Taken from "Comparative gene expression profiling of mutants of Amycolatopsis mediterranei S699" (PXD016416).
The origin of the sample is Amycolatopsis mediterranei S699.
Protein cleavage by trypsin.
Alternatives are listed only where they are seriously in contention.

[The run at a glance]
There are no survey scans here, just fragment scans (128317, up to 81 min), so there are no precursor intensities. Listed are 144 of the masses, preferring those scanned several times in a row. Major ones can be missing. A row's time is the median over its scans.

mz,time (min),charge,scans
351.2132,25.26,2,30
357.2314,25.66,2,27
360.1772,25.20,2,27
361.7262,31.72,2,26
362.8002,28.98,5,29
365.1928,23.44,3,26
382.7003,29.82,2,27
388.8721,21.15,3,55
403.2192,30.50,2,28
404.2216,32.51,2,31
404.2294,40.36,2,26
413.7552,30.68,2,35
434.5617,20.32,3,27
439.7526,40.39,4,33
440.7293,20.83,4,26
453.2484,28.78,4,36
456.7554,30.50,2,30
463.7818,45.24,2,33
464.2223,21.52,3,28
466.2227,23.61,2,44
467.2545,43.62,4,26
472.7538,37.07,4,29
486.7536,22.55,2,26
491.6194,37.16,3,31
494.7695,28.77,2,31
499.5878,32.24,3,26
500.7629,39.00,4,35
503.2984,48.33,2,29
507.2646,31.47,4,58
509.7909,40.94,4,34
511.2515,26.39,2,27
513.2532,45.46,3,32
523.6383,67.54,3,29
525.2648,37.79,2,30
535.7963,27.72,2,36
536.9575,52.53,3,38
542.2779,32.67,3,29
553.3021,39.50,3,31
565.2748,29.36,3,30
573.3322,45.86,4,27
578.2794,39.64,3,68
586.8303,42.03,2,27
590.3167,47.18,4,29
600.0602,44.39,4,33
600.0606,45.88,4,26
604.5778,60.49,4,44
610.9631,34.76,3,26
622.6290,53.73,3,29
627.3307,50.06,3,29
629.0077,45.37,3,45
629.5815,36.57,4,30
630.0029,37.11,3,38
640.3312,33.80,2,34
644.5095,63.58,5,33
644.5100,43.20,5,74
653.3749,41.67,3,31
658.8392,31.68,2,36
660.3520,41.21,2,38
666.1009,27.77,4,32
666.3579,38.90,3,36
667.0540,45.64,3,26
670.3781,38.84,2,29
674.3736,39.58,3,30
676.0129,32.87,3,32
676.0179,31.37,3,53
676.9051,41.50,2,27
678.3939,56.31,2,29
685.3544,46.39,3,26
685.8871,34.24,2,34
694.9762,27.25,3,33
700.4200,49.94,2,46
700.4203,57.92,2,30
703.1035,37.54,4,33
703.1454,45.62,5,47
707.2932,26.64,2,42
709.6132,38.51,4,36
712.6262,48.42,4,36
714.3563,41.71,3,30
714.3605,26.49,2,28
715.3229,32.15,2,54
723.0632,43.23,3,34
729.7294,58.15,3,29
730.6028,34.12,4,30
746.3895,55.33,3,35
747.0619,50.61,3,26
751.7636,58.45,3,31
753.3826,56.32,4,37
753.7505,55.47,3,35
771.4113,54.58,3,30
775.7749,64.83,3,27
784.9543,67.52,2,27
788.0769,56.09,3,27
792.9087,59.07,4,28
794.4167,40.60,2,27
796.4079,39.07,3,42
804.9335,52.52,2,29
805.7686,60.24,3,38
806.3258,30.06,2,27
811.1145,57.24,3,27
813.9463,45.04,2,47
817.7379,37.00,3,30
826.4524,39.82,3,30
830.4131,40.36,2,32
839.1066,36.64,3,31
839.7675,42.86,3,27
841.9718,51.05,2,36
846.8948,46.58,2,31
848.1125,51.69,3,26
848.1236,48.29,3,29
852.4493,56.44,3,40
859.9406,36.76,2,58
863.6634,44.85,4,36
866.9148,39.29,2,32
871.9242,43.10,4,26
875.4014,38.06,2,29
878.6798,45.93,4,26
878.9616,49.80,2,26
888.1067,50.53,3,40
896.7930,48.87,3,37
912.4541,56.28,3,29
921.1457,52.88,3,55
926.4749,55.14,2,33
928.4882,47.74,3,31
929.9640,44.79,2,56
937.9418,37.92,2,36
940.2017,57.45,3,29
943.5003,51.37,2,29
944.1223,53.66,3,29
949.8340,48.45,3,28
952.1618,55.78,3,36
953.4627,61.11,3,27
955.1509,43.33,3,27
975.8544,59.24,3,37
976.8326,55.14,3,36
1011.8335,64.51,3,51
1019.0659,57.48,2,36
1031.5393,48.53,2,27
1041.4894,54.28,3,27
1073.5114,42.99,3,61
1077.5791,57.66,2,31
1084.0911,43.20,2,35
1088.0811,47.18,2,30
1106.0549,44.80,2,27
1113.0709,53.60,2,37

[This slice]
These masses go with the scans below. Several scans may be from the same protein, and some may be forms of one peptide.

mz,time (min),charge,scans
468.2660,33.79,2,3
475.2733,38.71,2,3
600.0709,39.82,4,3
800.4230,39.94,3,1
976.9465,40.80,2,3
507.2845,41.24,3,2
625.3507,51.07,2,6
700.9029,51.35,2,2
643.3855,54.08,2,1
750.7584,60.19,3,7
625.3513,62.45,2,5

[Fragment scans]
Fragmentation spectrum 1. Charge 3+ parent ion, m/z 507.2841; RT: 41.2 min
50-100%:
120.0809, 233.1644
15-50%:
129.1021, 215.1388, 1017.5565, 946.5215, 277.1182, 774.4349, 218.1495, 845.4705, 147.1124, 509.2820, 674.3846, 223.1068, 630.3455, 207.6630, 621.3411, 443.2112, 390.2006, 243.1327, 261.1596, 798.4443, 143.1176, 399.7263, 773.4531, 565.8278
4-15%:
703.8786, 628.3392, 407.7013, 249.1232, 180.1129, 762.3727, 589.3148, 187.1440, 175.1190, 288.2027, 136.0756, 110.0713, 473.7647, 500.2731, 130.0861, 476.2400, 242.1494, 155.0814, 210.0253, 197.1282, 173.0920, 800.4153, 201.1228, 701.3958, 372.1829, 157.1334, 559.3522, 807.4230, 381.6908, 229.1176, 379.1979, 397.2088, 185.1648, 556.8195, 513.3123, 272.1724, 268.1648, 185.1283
Peptide: LFELATAGKLEEAK, confident
Protein: Dihydrodipicolinate synthetase (RAM_16450, A0A9R0NW70)
Peak assignments:
  147.11 y1 +K
  218.15 y2 +A
  476.24 y4 +EE
  589.31 y5 +L
  774.43 y7 +GK
  845.47 y8 +A
  946.52 y9 +T
  473.76 y9++
  1017.56 y10 +A
  509.28 y10++
  565.83 y11++ +L
  630.35 y12++ +E
  703.88 y13++ +F
  261.16 b2 +LF
  390.20 b3 +E
  129.10 y1-H2O
  130.09 y1-NH3
  201.12 y2-NH3
  500.27 y10-H2O++
  556.82 y11-H2O++
  621.34 y12-H2O++
  233.16 a2
  155.08 int AT-H2O
  157.13 int LA-CO
  173.09 int AT
  185.13 int LA
  215.14 int EL-CO
  243.13 int EL
  249.12 int FE-CO
  277.12 int FE
  443.21 int LEEA
  120.08 imm. F

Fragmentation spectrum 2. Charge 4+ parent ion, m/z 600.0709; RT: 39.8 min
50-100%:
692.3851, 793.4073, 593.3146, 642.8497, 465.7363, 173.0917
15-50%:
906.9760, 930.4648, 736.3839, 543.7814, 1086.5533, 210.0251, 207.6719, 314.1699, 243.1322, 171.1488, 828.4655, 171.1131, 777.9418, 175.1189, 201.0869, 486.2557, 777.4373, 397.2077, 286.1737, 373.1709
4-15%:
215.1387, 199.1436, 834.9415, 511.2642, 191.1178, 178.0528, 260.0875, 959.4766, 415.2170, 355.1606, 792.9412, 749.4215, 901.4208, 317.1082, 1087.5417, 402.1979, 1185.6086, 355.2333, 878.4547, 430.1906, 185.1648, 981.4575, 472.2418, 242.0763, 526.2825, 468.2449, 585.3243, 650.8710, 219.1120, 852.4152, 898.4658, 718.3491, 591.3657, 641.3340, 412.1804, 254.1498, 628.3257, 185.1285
Peptide: TAIEAVGSDGIVVVGVHGPGAHQAR, confident
Protein: Dihydrodipicolinate synthetase (RAM_16450, A0A9R0NW70)
Peak assignments:
  175.12 y1 +R
  736.38 y7
  793.41 y8 +G
  397.21 y8++
  930.46 y9 +H
  465.74 y9++
  1086.55 y11 +GV
  543.78 y11++
  593.31 y12++ +V
  642.85 y13++ +V
  692.39 y14++ +V
  777.44 y16++ +GI
  834.94 y17++ +D
  906.98 y19++ +GS
  173.09 b2 +TA
  286.17 b3 +I
  415.22 b4 +E
  486.26 b5 +A
  585.32 b6 +V
  901.42 b10
  898.47 y19-NH3++
  468.24 b5-H2O
  171.11 int AV
  171.15 int VV-CO
  185.13 int AI
  199.14 int VV
  201.09 int EA
  215.14 int IE-CO
  242.08 int GSD-H2O
  243.13 int IE
  260.09 int GSD
  314.17 int AIE
  317.11 int GSDG
  355.23 int VVVG
  373.17 int SDGI
  777.94 y16++ 13C

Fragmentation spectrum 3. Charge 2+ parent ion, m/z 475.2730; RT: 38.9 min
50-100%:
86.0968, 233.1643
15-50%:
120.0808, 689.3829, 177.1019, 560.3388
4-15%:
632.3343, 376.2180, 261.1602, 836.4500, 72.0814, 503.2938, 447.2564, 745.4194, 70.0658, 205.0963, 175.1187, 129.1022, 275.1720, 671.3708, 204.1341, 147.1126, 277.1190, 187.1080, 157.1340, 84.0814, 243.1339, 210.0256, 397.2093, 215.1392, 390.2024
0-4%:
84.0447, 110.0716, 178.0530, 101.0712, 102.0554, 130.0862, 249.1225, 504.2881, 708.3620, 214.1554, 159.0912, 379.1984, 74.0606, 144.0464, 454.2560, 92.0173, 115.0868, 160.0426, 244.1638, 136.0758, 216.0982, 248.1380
Against scan 1, this peptide measures about 570.30 Da lighter. Shared peaks include scan 1's b2, b3 and y1. Shifted by that mass: that scan's y7 to 204.13 (y2 here), y8 to 275.17 (y3 here), y9 to 376.22 (y4 here), y10 to 447.26 (y5 here).
Peptide: LFELATAGK, confident
Protein: Dihydrodipicolinate synthetase (RAM_16450, A0A9R0NW70)
Peak assignments:
  147.11 y1 +K
  204.13 y2 +G
  275.17 y3 +A
  376.22 y4 +T
  447.26 y5 +A
  560.34 y6 +L
  689.38 y7 +E
  836.45 y8 +F
  261.16 b2 +LF
  390.20 b3 +E
  129.10 y1-H2O
  130.09 y1-NH3
  187.11 y2-NH3
  671.37 y7-H2O
  233.16 a2
  215.14 int EL-CO
  243.13 int EL
  249.12 int FE-CO
  277.12 int FE
  74.06 imm. T
  84.04 imm. E-H2O
  84.08 imm. K-NH3
  86.10 imm. L/I
  102.06 imm. E
  120.08 imm. F

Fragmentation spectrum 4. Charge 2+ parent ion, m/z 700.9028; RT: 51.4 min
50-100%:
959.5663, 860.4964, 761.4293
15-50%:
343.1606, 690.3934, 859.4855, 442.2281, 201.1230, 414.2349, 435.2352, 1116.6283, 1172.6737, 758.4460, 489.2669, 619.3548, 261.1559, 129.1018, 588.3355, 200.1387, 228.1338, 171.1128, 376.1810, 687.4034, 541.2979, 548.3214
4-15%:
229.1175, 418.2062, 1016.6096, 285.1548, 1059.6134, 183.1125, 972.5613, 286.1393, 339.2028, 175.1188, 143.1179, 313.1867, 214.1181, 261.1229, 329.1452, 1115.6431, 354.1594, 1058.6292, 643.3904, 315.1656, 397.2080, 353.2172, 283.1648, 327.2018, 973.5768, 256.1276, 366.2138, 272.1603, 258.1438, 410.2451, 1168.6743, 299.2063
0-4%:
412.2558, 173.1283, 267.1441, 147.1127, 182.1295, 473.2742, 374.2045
Peptide: DLGGVVVAAALPYR, fairly confident
Protein: Dihydrodipicolinate synthetase (RAM_16450, A0A9R0NW70)
Peak assignments:
  175.12 y1 +R
  435.24 y3 +PY
  548.32 y4 +L
  619.35 y5 +A
  690.39 y6 +A
  761.43 y7 +A
  860.50 y8 +V
  959.57 y9 +V
  1058.63 y10 +V
  1115.64 y11 +G
  1172.67 y12 +G
  643.39 y13++ +L
  229.12 b2 +DL
  286.14 b3 +G
  343.16 b4 +G
  442.23 b5 +V
  541.30 b6 +V
  418.21 y3-NH3
  201.12 a2
  258.14 a3
  315.17 a4
  414.23 a5
  214.12 int GGV
  228.13 int LGG
  261.12 int PY
  313.19 int GGVV
  327.20 int LGGV
  353.22 int AALP
  374.20 int LPY
Another precursor seems to contribute: LGLGSLTAVVIDNK, 2+, precursor 700.41. Ions: y1 147.11, b2 171.11, y2 261.16, y3 376.18, y4 489.27, y5 588.34, y6 687.40, y8 859.49, y11 1116.63

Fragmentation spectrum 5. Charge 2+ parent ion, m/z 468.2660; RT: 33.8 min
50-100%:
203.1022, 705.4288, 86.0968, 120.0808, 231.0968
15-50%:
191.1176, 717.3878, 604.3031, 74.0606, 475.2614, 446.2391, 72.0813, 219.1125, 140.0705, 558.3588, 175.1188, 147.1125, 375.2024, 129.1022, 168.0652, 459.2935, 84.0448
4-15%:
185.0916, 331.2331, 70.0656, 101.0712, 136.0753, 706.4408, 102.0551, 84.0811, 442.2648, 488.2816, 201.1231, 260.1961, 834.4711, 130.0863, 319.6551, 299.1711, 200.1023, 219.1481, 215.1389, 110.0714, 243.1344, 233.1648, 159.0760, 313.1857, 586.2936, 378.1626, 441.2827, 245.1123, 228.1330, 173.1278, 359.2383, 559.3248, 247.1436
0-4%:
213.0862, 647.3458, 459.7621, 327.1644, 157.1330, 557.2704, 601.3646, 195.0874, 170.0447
Peptide: TEFVQAIK, confident
Protein: Dihydrodipicolinate synthetase (RAM_16450, A0A9R0NW70)
Peak assignments:
  147.11 y1 +K
  260.20 y2 +I
  331.23 y3 +A
  459.29 y4 +Q
  558.36 y5 +V
  705.43 y6 +F
  834.47 y7 +E
  231.10 b2 +TE
  378.16 b3 +F
  129.10 y1-H2O
  130.09 y1-NH3
  441.28 y4-H2O
  442.26 y4-NH3
  213.09 b2-H2O
  74.06 a1
  203.10 a2
  200.10 int QA
  219.15 int FV-CO
  228.13 int VQ
  247.14 int FV
  299.17 int VQA
  313.19 int QAI
  375.20 int FVQ
  446.24 int FVQA
  72.08 imm. V
  84.04 imm. E-H2O
  84.08 imm. K-NH3
  86.10 imm. L/I
  101.07 imm. Q
  102.06 imm. E
  120.08 imm. F

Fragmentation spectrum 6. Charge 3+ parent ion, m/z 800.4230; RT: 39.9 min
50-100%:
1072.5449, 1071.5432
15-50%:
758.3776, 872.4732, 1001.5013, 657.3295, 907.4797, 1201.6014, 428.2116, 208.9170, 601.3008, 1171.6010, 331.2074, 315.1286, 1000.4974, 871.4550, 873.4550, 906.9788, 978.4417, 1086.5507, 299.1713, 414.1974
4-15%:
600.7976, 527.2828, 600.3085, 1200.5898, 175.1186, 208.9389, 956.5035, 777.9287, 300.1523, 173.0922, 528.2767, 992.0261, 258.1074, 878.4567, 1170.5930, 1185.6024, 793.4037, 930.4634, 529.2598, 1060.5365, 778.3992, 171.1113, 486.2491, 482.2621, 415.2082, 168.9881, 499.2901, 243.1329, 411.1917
Peptide: TAIEAVGSDGIVVVGVHGPGAHQAR isolated at M+2, fairly confident
Protein: Dihydrodipicolinate synthetase (RAM_16450, A0A9R0NW70)
Peak assignments:
  175.12 y1 +R
  793.40 y8
  930.46 y9 +H
  1086.55 y11 +GV
  1185.60 y12 +V
  878.46 y18++
  906.98 y19++ +G
  956.50 y20++ +V
  992.03 y21++ +A
  173.09 b2 +TA
  486.25 b5 +IEA
  907.48 y19++ 13C

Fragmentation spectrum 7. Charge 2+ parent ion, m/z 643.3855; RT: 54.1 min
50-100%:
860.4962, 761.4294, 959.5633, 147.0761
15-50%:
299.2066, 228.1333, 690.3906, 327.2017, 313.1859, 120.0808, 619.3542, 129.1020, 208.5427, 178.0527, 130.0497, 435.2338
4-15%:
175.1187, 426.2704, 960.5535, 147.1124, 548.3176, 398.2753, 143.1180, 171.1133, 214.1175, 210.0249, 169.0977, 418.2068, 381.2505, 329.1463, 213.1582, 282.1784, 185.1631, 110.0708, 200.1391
Against scan 4, the neutral mass is about 115.03 Da lighter. Shared peaks include that scan's y1, y3, y4, y5, y6, y7, y8 and y9. Shifted by that mass: scan 4's b4 to 228.13 (b3 here), b5 to 327.20 (b4 here), b6 to 426.27 (b5 here).
Peptide: LGGVVVAAALPYR, confident
Protein: Dihydrodipicolinate synthetase (RAM_16450, A0A9R0NW70)
Peak assignments:
  175.12 y1 +R
  435.23 y3 +PY
  548.32 y4 +L
  619.35 y5 +A
  690.39 y6 +A
  761.43 y7 +A
  860.50 y8 +V
  959.56 y9 +V
  171.11 b2 +LG
  228.13 b3 +G
  327.20 b4 +V
  426.27 b5 +V
  418.21 y3-NH3
  143.12 a2
  200.14 a3
  299.21 a4
  398.28 a5
  214.12 int GGV
  282.18 int ALP
  313.19 int GGVV

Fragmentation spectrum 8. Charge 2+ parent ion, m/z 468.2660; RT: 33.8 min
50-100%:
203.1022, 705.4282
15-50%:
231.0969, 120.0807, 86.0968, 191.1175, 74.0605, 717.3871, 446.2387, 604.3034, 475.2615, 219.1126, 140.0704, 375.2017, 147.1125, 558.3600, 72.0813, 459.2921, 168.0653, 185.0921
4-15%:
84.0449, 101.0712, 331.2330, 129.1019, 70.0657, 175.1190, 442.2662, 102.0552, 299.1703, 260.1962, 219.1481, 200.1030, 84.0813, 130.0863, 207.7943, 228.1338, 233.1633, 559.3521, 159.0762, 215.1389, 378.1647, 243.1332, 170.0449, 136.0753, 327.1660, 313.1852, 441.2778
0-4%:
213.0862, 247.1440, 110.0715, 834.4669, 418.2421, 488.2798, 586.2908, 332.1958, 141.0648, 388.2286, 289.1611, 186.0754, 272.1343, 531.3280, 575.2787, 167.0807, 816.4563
Same precursor as scan 5 and at about the same time. The peaks in common include that scan's b3, y1, y2, y3, y4, y5, y6 and y7.
Peptide: TEFVQAIK, confident
Protein: Dihydrodipicolinate synthetase (RAM_16450, A0A9R0NW70)
Peak assignments:
  147.11 y1 +K
  260.20 y2 +I
  331.23 y3 +A
  459.29 y4 +Q
  558.36 y5 +V
  705.43 y6 +F
  834.47 y7 +E
  231.10 b2 +TE
  378.16 b3 +F
  129.10 y1-H2O
  130.09 y1-NH3
  441.28 y4-H2O
  442.27 y4-NH3
  816.46 y7-H2O
  213.09 b2-H2O
  74.06 a1
  203.10 a2
  200.10 int QA
  219.15 int FV-CO
  228.13 int VQ
  247.14 int FV
  299.17 int VQA
  313.19 int QAI
  375.20 int FVQ
  446.24 int FVQA
  72.08 imm. V
  84.04 imm. E-H2O
  84.08 imm. K-NH3
  86.10 imm. L/I
  101.07 imm. Q
  102.06 imm. E
  120.08 imm. F
Another precursor seems to contribute: AFLESVNR, 2+, precursor 468.25. Ions: y1 175.12, b2 219.11, y2 289.16, b3 332.20, y3 388.23, y4 475.26, y5 604.30, y6 717.39

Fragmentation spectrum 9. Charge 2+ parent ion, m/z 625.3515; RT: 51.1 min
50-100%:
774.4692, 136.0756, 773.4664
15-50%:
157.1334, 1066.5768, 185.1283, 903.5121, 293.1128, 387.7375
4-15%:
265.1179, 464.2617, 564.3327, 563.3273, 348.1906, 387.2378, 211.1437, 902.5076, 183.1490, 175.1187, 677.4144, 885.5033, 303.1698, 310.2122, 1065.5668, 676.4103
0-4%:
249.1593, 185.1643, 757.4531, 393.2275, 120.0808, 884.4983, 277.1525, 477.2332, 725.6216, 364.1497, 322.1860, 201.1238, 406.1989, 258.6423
Peptide: ALYEPLVAAFR, confident
Protein: Dihydrodipicolinate synthetase (RAM_16450, A0A9R0NW70)
Peak assignments:
  175.12 y1 +R
  322.19 y2 +F
  393.23 y3 +A
  464.26 y4 +A
  563.33 y5 +V
  676.41 y6 +L
  773.47 y7 +P
  387.24 y7++
  902.51 y8 +E
  1065.57 y9 +Y
  185.13 b2 +AL
  348.19 b3 +Y
  477.23 b4 +E
  884.50 y8-H2O
  157.13 a2
  183.15 int PL-CO
  211.14 int PL
  249.16 int LY-CO
  265.12 int YE-CO
  277.15 int LY
  293.11 int YE
  310.21 int PLV
  406.20 int LYE
  120.08 imm. F
  136.08 imm. Y

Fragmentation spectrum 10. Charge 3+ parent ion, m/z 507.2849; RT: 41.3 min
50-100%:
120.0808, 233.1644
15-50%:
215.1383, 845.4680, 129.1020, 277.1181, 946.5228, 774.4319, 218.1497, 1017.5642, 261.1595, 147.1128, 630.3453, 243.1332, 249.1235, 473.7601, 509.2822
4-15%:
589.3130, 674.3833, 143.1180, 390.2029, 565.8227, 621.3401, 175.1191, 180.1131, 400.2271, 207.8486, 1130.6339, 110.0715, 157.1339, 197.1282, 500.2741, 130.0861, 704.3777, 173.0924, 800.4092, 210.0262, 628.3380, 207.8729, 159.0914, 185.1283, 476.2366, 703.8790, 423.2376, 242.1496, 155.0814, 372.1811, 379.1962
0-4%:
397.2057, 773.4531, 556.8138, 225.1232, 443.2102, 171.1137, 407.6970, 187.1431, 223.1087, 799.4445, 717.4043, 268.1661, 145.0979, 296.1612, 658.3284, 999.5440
Same precursor as scan 1 and at about the same time. The peaks in common include that scan's y8, y9, y9++, y10, y10++, y11++, y12++ and y13++.
Peptide: LFELATAGKLEEAK, confident
Protein: Dihydrodipicolinate synthetase (RAM_16450, A0A9R0NW70)
Peak assignments:
  147.11 y1 +K
  218.15 y2 +A
  476.24 y4 +EE
  589.31 y5 +L
  717.40 y6 +K
  774.43 y7 +G
  845.47 y8 +A
  423.24 y8++
  946.52 y9 +T
  473.76 y9++
  1017.56 y10 +A
  509.28 y10++
  1130.63 y11 +L
  565.82 y11++
  630.35 y12++ +E
  703.88 y13++ +F
  261.16 b2 +LF
  390.20 b3 +E
  129.10 y1-H2O
  130.09 y1-NH3
  999.54 y10-H2O
  500.27 y10-H2O++
  556.81 y11-H2O++
  621.34 y12-H2O++
  233.16 a2
  145.10 int AT-CO
  155.08 int AT-H2O
  157.13 int LA-CO
  173.09 int AT
  185.13 int LA
  215.14 int EL-CO
  225.12 int EL-H2O
  243.13 int EL
  249.12 int FE-CO
  277.12 int FE
  443.21 int LEEA
  120.08 imm. F

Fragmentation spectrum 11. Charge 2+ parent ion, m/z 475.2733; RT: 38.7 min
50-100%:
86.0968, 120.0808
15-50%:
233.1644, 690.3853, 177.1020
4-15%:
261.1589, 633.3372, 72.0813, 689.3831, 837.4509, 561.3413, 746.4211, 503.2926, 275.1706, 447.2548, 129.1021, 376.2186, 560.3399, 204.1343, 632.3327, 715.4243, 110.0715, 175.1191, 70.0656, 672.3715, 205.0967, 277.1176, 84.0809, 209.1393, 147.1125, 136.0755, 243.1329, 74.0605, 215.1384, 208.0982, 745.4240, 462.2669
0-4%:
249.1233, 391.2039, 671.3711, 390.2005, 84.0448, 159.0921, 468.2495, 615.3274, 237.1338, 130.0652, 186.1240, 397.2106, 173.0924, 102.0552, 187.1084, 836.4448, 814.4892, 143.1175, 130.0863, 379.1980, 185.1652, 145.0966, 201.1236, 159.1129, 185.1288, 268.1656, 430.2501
Same precursor as scan 3 and at about the same time. Recurring here: scan 3's y1, y2, y3, y4, y5, y6, y7 and y8.
Peptide: LFELATAGK, confident
Protein: Dihydrodipicolinate synthetase (RAM_16450, A0A9R0NW70)
Peak assignments:
  147.11 y1 +K
  204.13 y2 +G
  275.17 y3 +A
  376.22 y4 +T
  447.25 y5 +A
  560.34 y6 +L
  689.38 y7 +E
  836.44 y8 +F
  261.16 b2 +LF
  390.20 b3 +E
  129.10 y1-H2O
  130.09 y1-NH3
  186.12 y2-H2O
  187.11 y2-NH3
  671.37 y7-H2O
  233.16 a2
  145.10 int AT-CO
  173.09 int AT
  185.13 int LA
  215.14 int EL-CO
  243.13 int EL
  249.12 int FE-CO
  277.12 int FE
  74.06 imm. T
  84.04 imm. E-H2O
  84.08 imm. K-NH3
  86.10 imm. L/I
  102.06 imm. E
  120.08 imm. F

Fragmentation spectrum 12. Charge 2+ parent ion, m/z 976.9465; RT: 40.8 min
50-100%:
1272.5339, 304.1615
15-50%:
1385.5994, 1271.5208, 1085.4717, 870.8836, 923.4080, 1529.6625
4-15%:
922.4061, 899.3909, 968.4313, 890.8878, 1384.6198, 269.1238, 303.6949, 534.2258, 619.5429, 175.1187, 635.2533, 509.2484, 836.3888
Peptide: GVGPNGSLGEYSSLTDDER, fairly confident
Protein: Dihydrodipicolinate synthetase (RAM_16450, A0A9R0NW70)
Peak assignments:
  175.12 y1 +R
  304.16 y2 +E
  635.25 y5 +TDD
  922.41 y8 +SSL
  1085.47 y9 +Y
  1271.52 y11 +GE
  1384.62 y12 +L
  968.43 p-NH3++
  269.12 int GPN

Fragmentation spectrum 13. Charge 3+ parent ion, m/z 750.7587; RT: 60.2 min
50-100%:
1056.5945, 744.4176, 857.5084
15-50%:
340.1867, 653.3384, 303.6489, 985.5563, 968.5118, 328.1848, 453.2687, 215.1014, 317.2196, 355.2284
Peptide: VDLTPELLAEIAQIDNVVAVK, fairly confident
Protein: Dihydrodipicolinate synthetase (RAM_16450, A0A9R0NW70)
Peak assignments:
  317.22 y3 +AVK
  744.42 y7
  857.51 y8 +I
  985.56 y9 +Q
  1056.59 y10 +A
  215.10 b2 +VD
  328.18 b3 +L
  340.19 int PEL
  453.27 int PELL

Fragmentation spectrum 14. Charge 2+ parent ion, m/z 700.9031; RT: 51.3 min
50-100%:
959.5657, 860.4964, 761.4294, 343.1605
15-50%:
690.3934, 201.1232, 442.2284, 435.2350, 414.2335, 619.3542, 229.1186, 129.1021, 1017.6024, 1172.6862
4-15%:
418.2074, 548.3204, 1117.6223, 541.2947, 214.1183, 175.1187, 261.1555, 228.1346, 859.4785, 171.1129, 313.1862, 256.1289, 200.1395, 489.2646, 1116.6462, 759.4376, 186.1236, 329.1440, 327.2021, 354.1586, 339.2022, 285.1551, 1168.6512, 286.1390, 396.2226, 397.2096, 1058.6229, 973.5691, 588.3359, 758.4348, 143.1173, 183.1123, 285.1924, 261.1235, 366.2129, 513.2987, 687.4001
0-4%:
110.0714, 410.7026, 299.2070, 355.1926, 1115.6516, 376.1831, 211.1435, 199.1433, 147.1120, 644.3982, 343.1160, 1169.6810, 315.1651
Same precursor as scan 4 and at about the same time. The peaks in common include scan 4's y5, y6, y7, y8, y9, y10, y11 and y12.
Peptide: DLGGVVVAAALPYR, fairly confident
Protein: Dihydrodipicolinate synthetase (RAM_16450, A0A9R0NW70)
Peak assignments:
  175.12 y1 +R
  435.24 y3 +PY
  548.32 y4 +L
  619.35 y5 +A
  690.39 y6 +A
  761.43 y7 +A
  860.50 y8 +V
  959.57 y9 +V
  1058.62 y10 +V
  1115.65 y11 +G
  1172.69 y12 +G
  229.12 b2 +DL
  286.14 b3 +G
  343.16 b4 +G
  442.23 b5 +V
  541.29 b6 +V
  418.21 y3-NH3
  201.12 a2
  315.17 a4
  414.23 a5
  513.30 a6
  199.14 int VV
  211.14 int LP
  214.12 int GGV
  228.13 int LGG
  261.12 int PY
  313.19 int GGVV
  327.20 int LGGV
Another precursor seems to contribute: LGLGSLTAVVIDNK, 2+, precursor 700.41. Ions: y1 147.11, b2 171.11, y2 261.16, y3 376.18, y4 489.26, y5 588.34, y6 687.40, y7 758.43

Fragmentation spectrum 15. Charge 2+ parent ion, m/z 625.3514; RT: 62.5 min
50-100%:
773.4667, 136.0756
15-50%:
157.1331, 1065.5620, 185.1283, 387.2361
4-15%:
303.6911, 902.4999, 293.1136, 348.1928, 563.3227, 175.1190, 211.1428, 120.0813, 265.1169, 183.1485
Same precursor as scan 9, but 11 min later. The peaks in common include that scan's b2, b3, y1, y5, y7, y7++, y8 and y9.
Peptide: ALYEPLVAAFR, confident
Protein: Dihydrodipicolinate synthetase (RAM_16450, A0A9R0NW70)
Peak assignments:
  175.12 y1 +R
  563.32 y5
  773.47 y7 +PL
  387.24 y7++
  902.50 y8 +E
  1065.56 y9 +Y
  185.13 b2 +AL
  348.19 b3 +Y
  157.13 a2
  183.15 int PL-CO
  211.14 int PL
  265.12 int YE-CO
  293.11 int YE
  120.08 imm. F
  136.08 imm. Y

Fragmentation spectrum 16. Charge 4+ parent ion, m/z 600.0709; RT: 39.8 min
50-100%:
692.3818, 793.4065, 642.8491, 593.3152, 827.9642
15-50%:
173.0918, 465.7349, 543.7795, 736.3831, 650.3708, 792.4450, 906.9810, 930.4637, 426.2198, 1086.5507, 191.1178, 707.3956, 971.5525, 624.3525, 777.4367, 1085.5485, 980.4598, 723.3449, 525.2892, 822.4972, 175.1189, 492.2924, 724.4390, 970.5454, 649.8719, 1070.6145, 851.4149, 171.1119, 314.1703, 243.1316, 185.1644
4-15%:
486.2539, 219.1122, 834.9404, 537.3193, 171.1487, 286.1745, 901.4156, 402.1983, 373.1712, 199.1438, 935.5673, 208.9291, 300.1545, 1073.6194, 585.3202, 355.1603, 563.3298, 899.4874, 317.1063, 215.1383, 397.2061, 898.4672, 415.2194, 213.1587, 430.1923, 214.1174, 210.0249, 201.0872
The same precursor as scan 2 and at about the same time. Shared peaks include scan 2's y11, y11++, y12++, y13++, y14++, y16++, y17++ and y19++.
Peptide: TAIEAVGSDGIVVVGVHGPGAHQAR, confident
Protein: Dihydrodipicolinate synthetase (RAM_16450, A0A9R0NW70)
Peak assignments:
  175.12 y1 +R
  736.38 y7
  793.41 y8 +G
  397.21 y8++
  930.46 y9 +H
  465.73 y9++
  1086.55 y11 +GV
  543.78 y11++
  593.32 y12++ +V
  642.85 y13++ +V
  692.38 y14++ +V
  777.44 y16++ +GI
  834.94 y17++ +D
  906.98 y19++ +GS
  173.09 b2 +TA
  286.17 b3 +I
  415.22 b4 +E
  486.25 b5 +A
  585.32 b6 +V
  901.42 b10
  898.47 y19-NH3++
  899.49 b20-H2O++
  171.11 int AV
  171.15 int VV-CO
  185.16 int IV-CO
  199.14 int VV
  201.09 int EA
  213.16 int IV
  215.14 int IE-CO
  243.13 int IE
  300.15 int EAV
  314.17 int AIE
  317.11 int GSDG
  373.17 int SDGI

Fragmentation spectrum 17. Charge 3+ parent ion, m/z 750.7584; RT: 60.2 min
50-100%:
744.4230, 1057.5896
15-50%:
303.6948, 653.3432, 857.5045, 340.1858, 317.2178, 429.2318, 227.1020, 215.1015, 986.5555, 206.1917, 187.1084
Same precursor as scan 13 and at about the same time. Shared peaks include that scan's b2, y3, y7 and y8.
Peptide: VDLTPELLAEIAQIDNVVAVK, fairly confident
Protein: Dihydrodipicolinate synthetase (RAM_16450, A0A9R0NW70)
Peak assignments:
  317.22 y3 +AVK
  744.42 y7
  857.50 y8 +I
  215.10 b2 +VD
  429.23 b4 +LT
  187.11 a2
  227.10 int PE
  340.19 int PEL
  653.34 int PELLAE

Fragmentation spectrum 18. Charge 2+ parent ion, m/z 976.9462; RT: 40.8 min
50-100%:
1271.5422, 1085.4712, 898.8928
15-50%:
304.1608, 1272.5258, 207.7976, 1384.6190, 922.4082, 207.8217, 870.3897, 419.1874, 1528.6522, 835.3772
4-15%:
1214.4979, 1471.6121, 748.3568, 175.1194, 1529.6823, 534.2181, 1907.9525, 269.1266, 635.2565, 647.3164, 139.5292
Same precursor as scan 12 and at about the same time. Recurring here: that scan's y1, y2, y5, y8, y9, y11 and y12.
Peptide: GVGPNGSLGEYSSLTDDER, confident
Protein: Dihydrodipicolinate synthetase (RAM_16450, A0A9R0NW70)
Peak assignments:
  175.12 y1 +R
  304.16 y2 +E
  419.19 y3 +D
  534.22 y4 +D
  635.26 y5 +T
  748.36 y6 +L
  835.38 y7 +S
  922.41 y8 +S
  1085.47 y9 +Y
  1214.50 y10 +E
  1271.54 y11 +G
  1384.62 y12 +L
  1528.65 y14 +GS
  870.39 y16++ +PN
  898.89 y17++ +G

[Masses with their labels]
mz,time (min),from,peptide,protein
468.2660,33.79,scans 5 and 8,TEFVQAIK,Dihydrodipicolinate synthetase (A0A9R0NW70)
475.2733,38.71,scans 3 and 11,LFELATAGK,Dihydrodipicolinate synthetase (A0A9R0NW70)
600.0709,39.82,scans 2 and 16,TAIEAVGSDGIVVVGVHGPGAHQAR,Dihydrodipicolinate synthetase (A0A9R0NW70)
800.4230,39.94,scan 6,TAIEAVGSDGIVVVGVHGPGAHQAR isolated at M+2,Dihydrodipicolinate synthetase (A0A9R0NW70)
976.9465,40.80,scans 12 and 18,GVGPNGSLGEYSSLTDDER,Dihydrodipicolinate synthetase (A0A9R0NW70)
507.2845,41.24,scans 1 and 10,LFELATAGKLEEAK,Dihydrodipicolinate synthetase (A0A9R0NW70)
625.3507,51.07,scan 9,ALYEPLVAAFR,Dihydrodipicolinate synthetase (A0A9R0NW70)
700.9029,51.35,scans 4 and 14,DLGGVVVAAALPYR,Dihydrodipicolinate synthetase (A0A9R0NW70)
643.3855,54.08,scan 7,LGGVVVAAALPYR,Dihydrodipicolinate synthetase (A0A9R0NW70)
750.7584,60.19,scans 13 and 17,VDLTPELLAEIAQIDNVVAVK,Dihydrodipicolinate synthetase (A0A9R0NW70)
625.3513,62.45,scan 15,ALYEPLVAAFR,Dihydrodipicolinate synthetase (A0A9R0NW70)

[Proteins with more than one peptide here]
- Scans 1, 2, 3, 4, 5, 6, 7, 8, 9, 10, 11, 12, 13, 14, 15, 16, 17 and 18: 9 peptides of Dihydrodipicolinate synthetase (RAM_16450, A0A9R0NW70). These scans cover residues 5-18, 48-66, 72-96, 150-170, 225-249 and 254-261 of its 303 residues.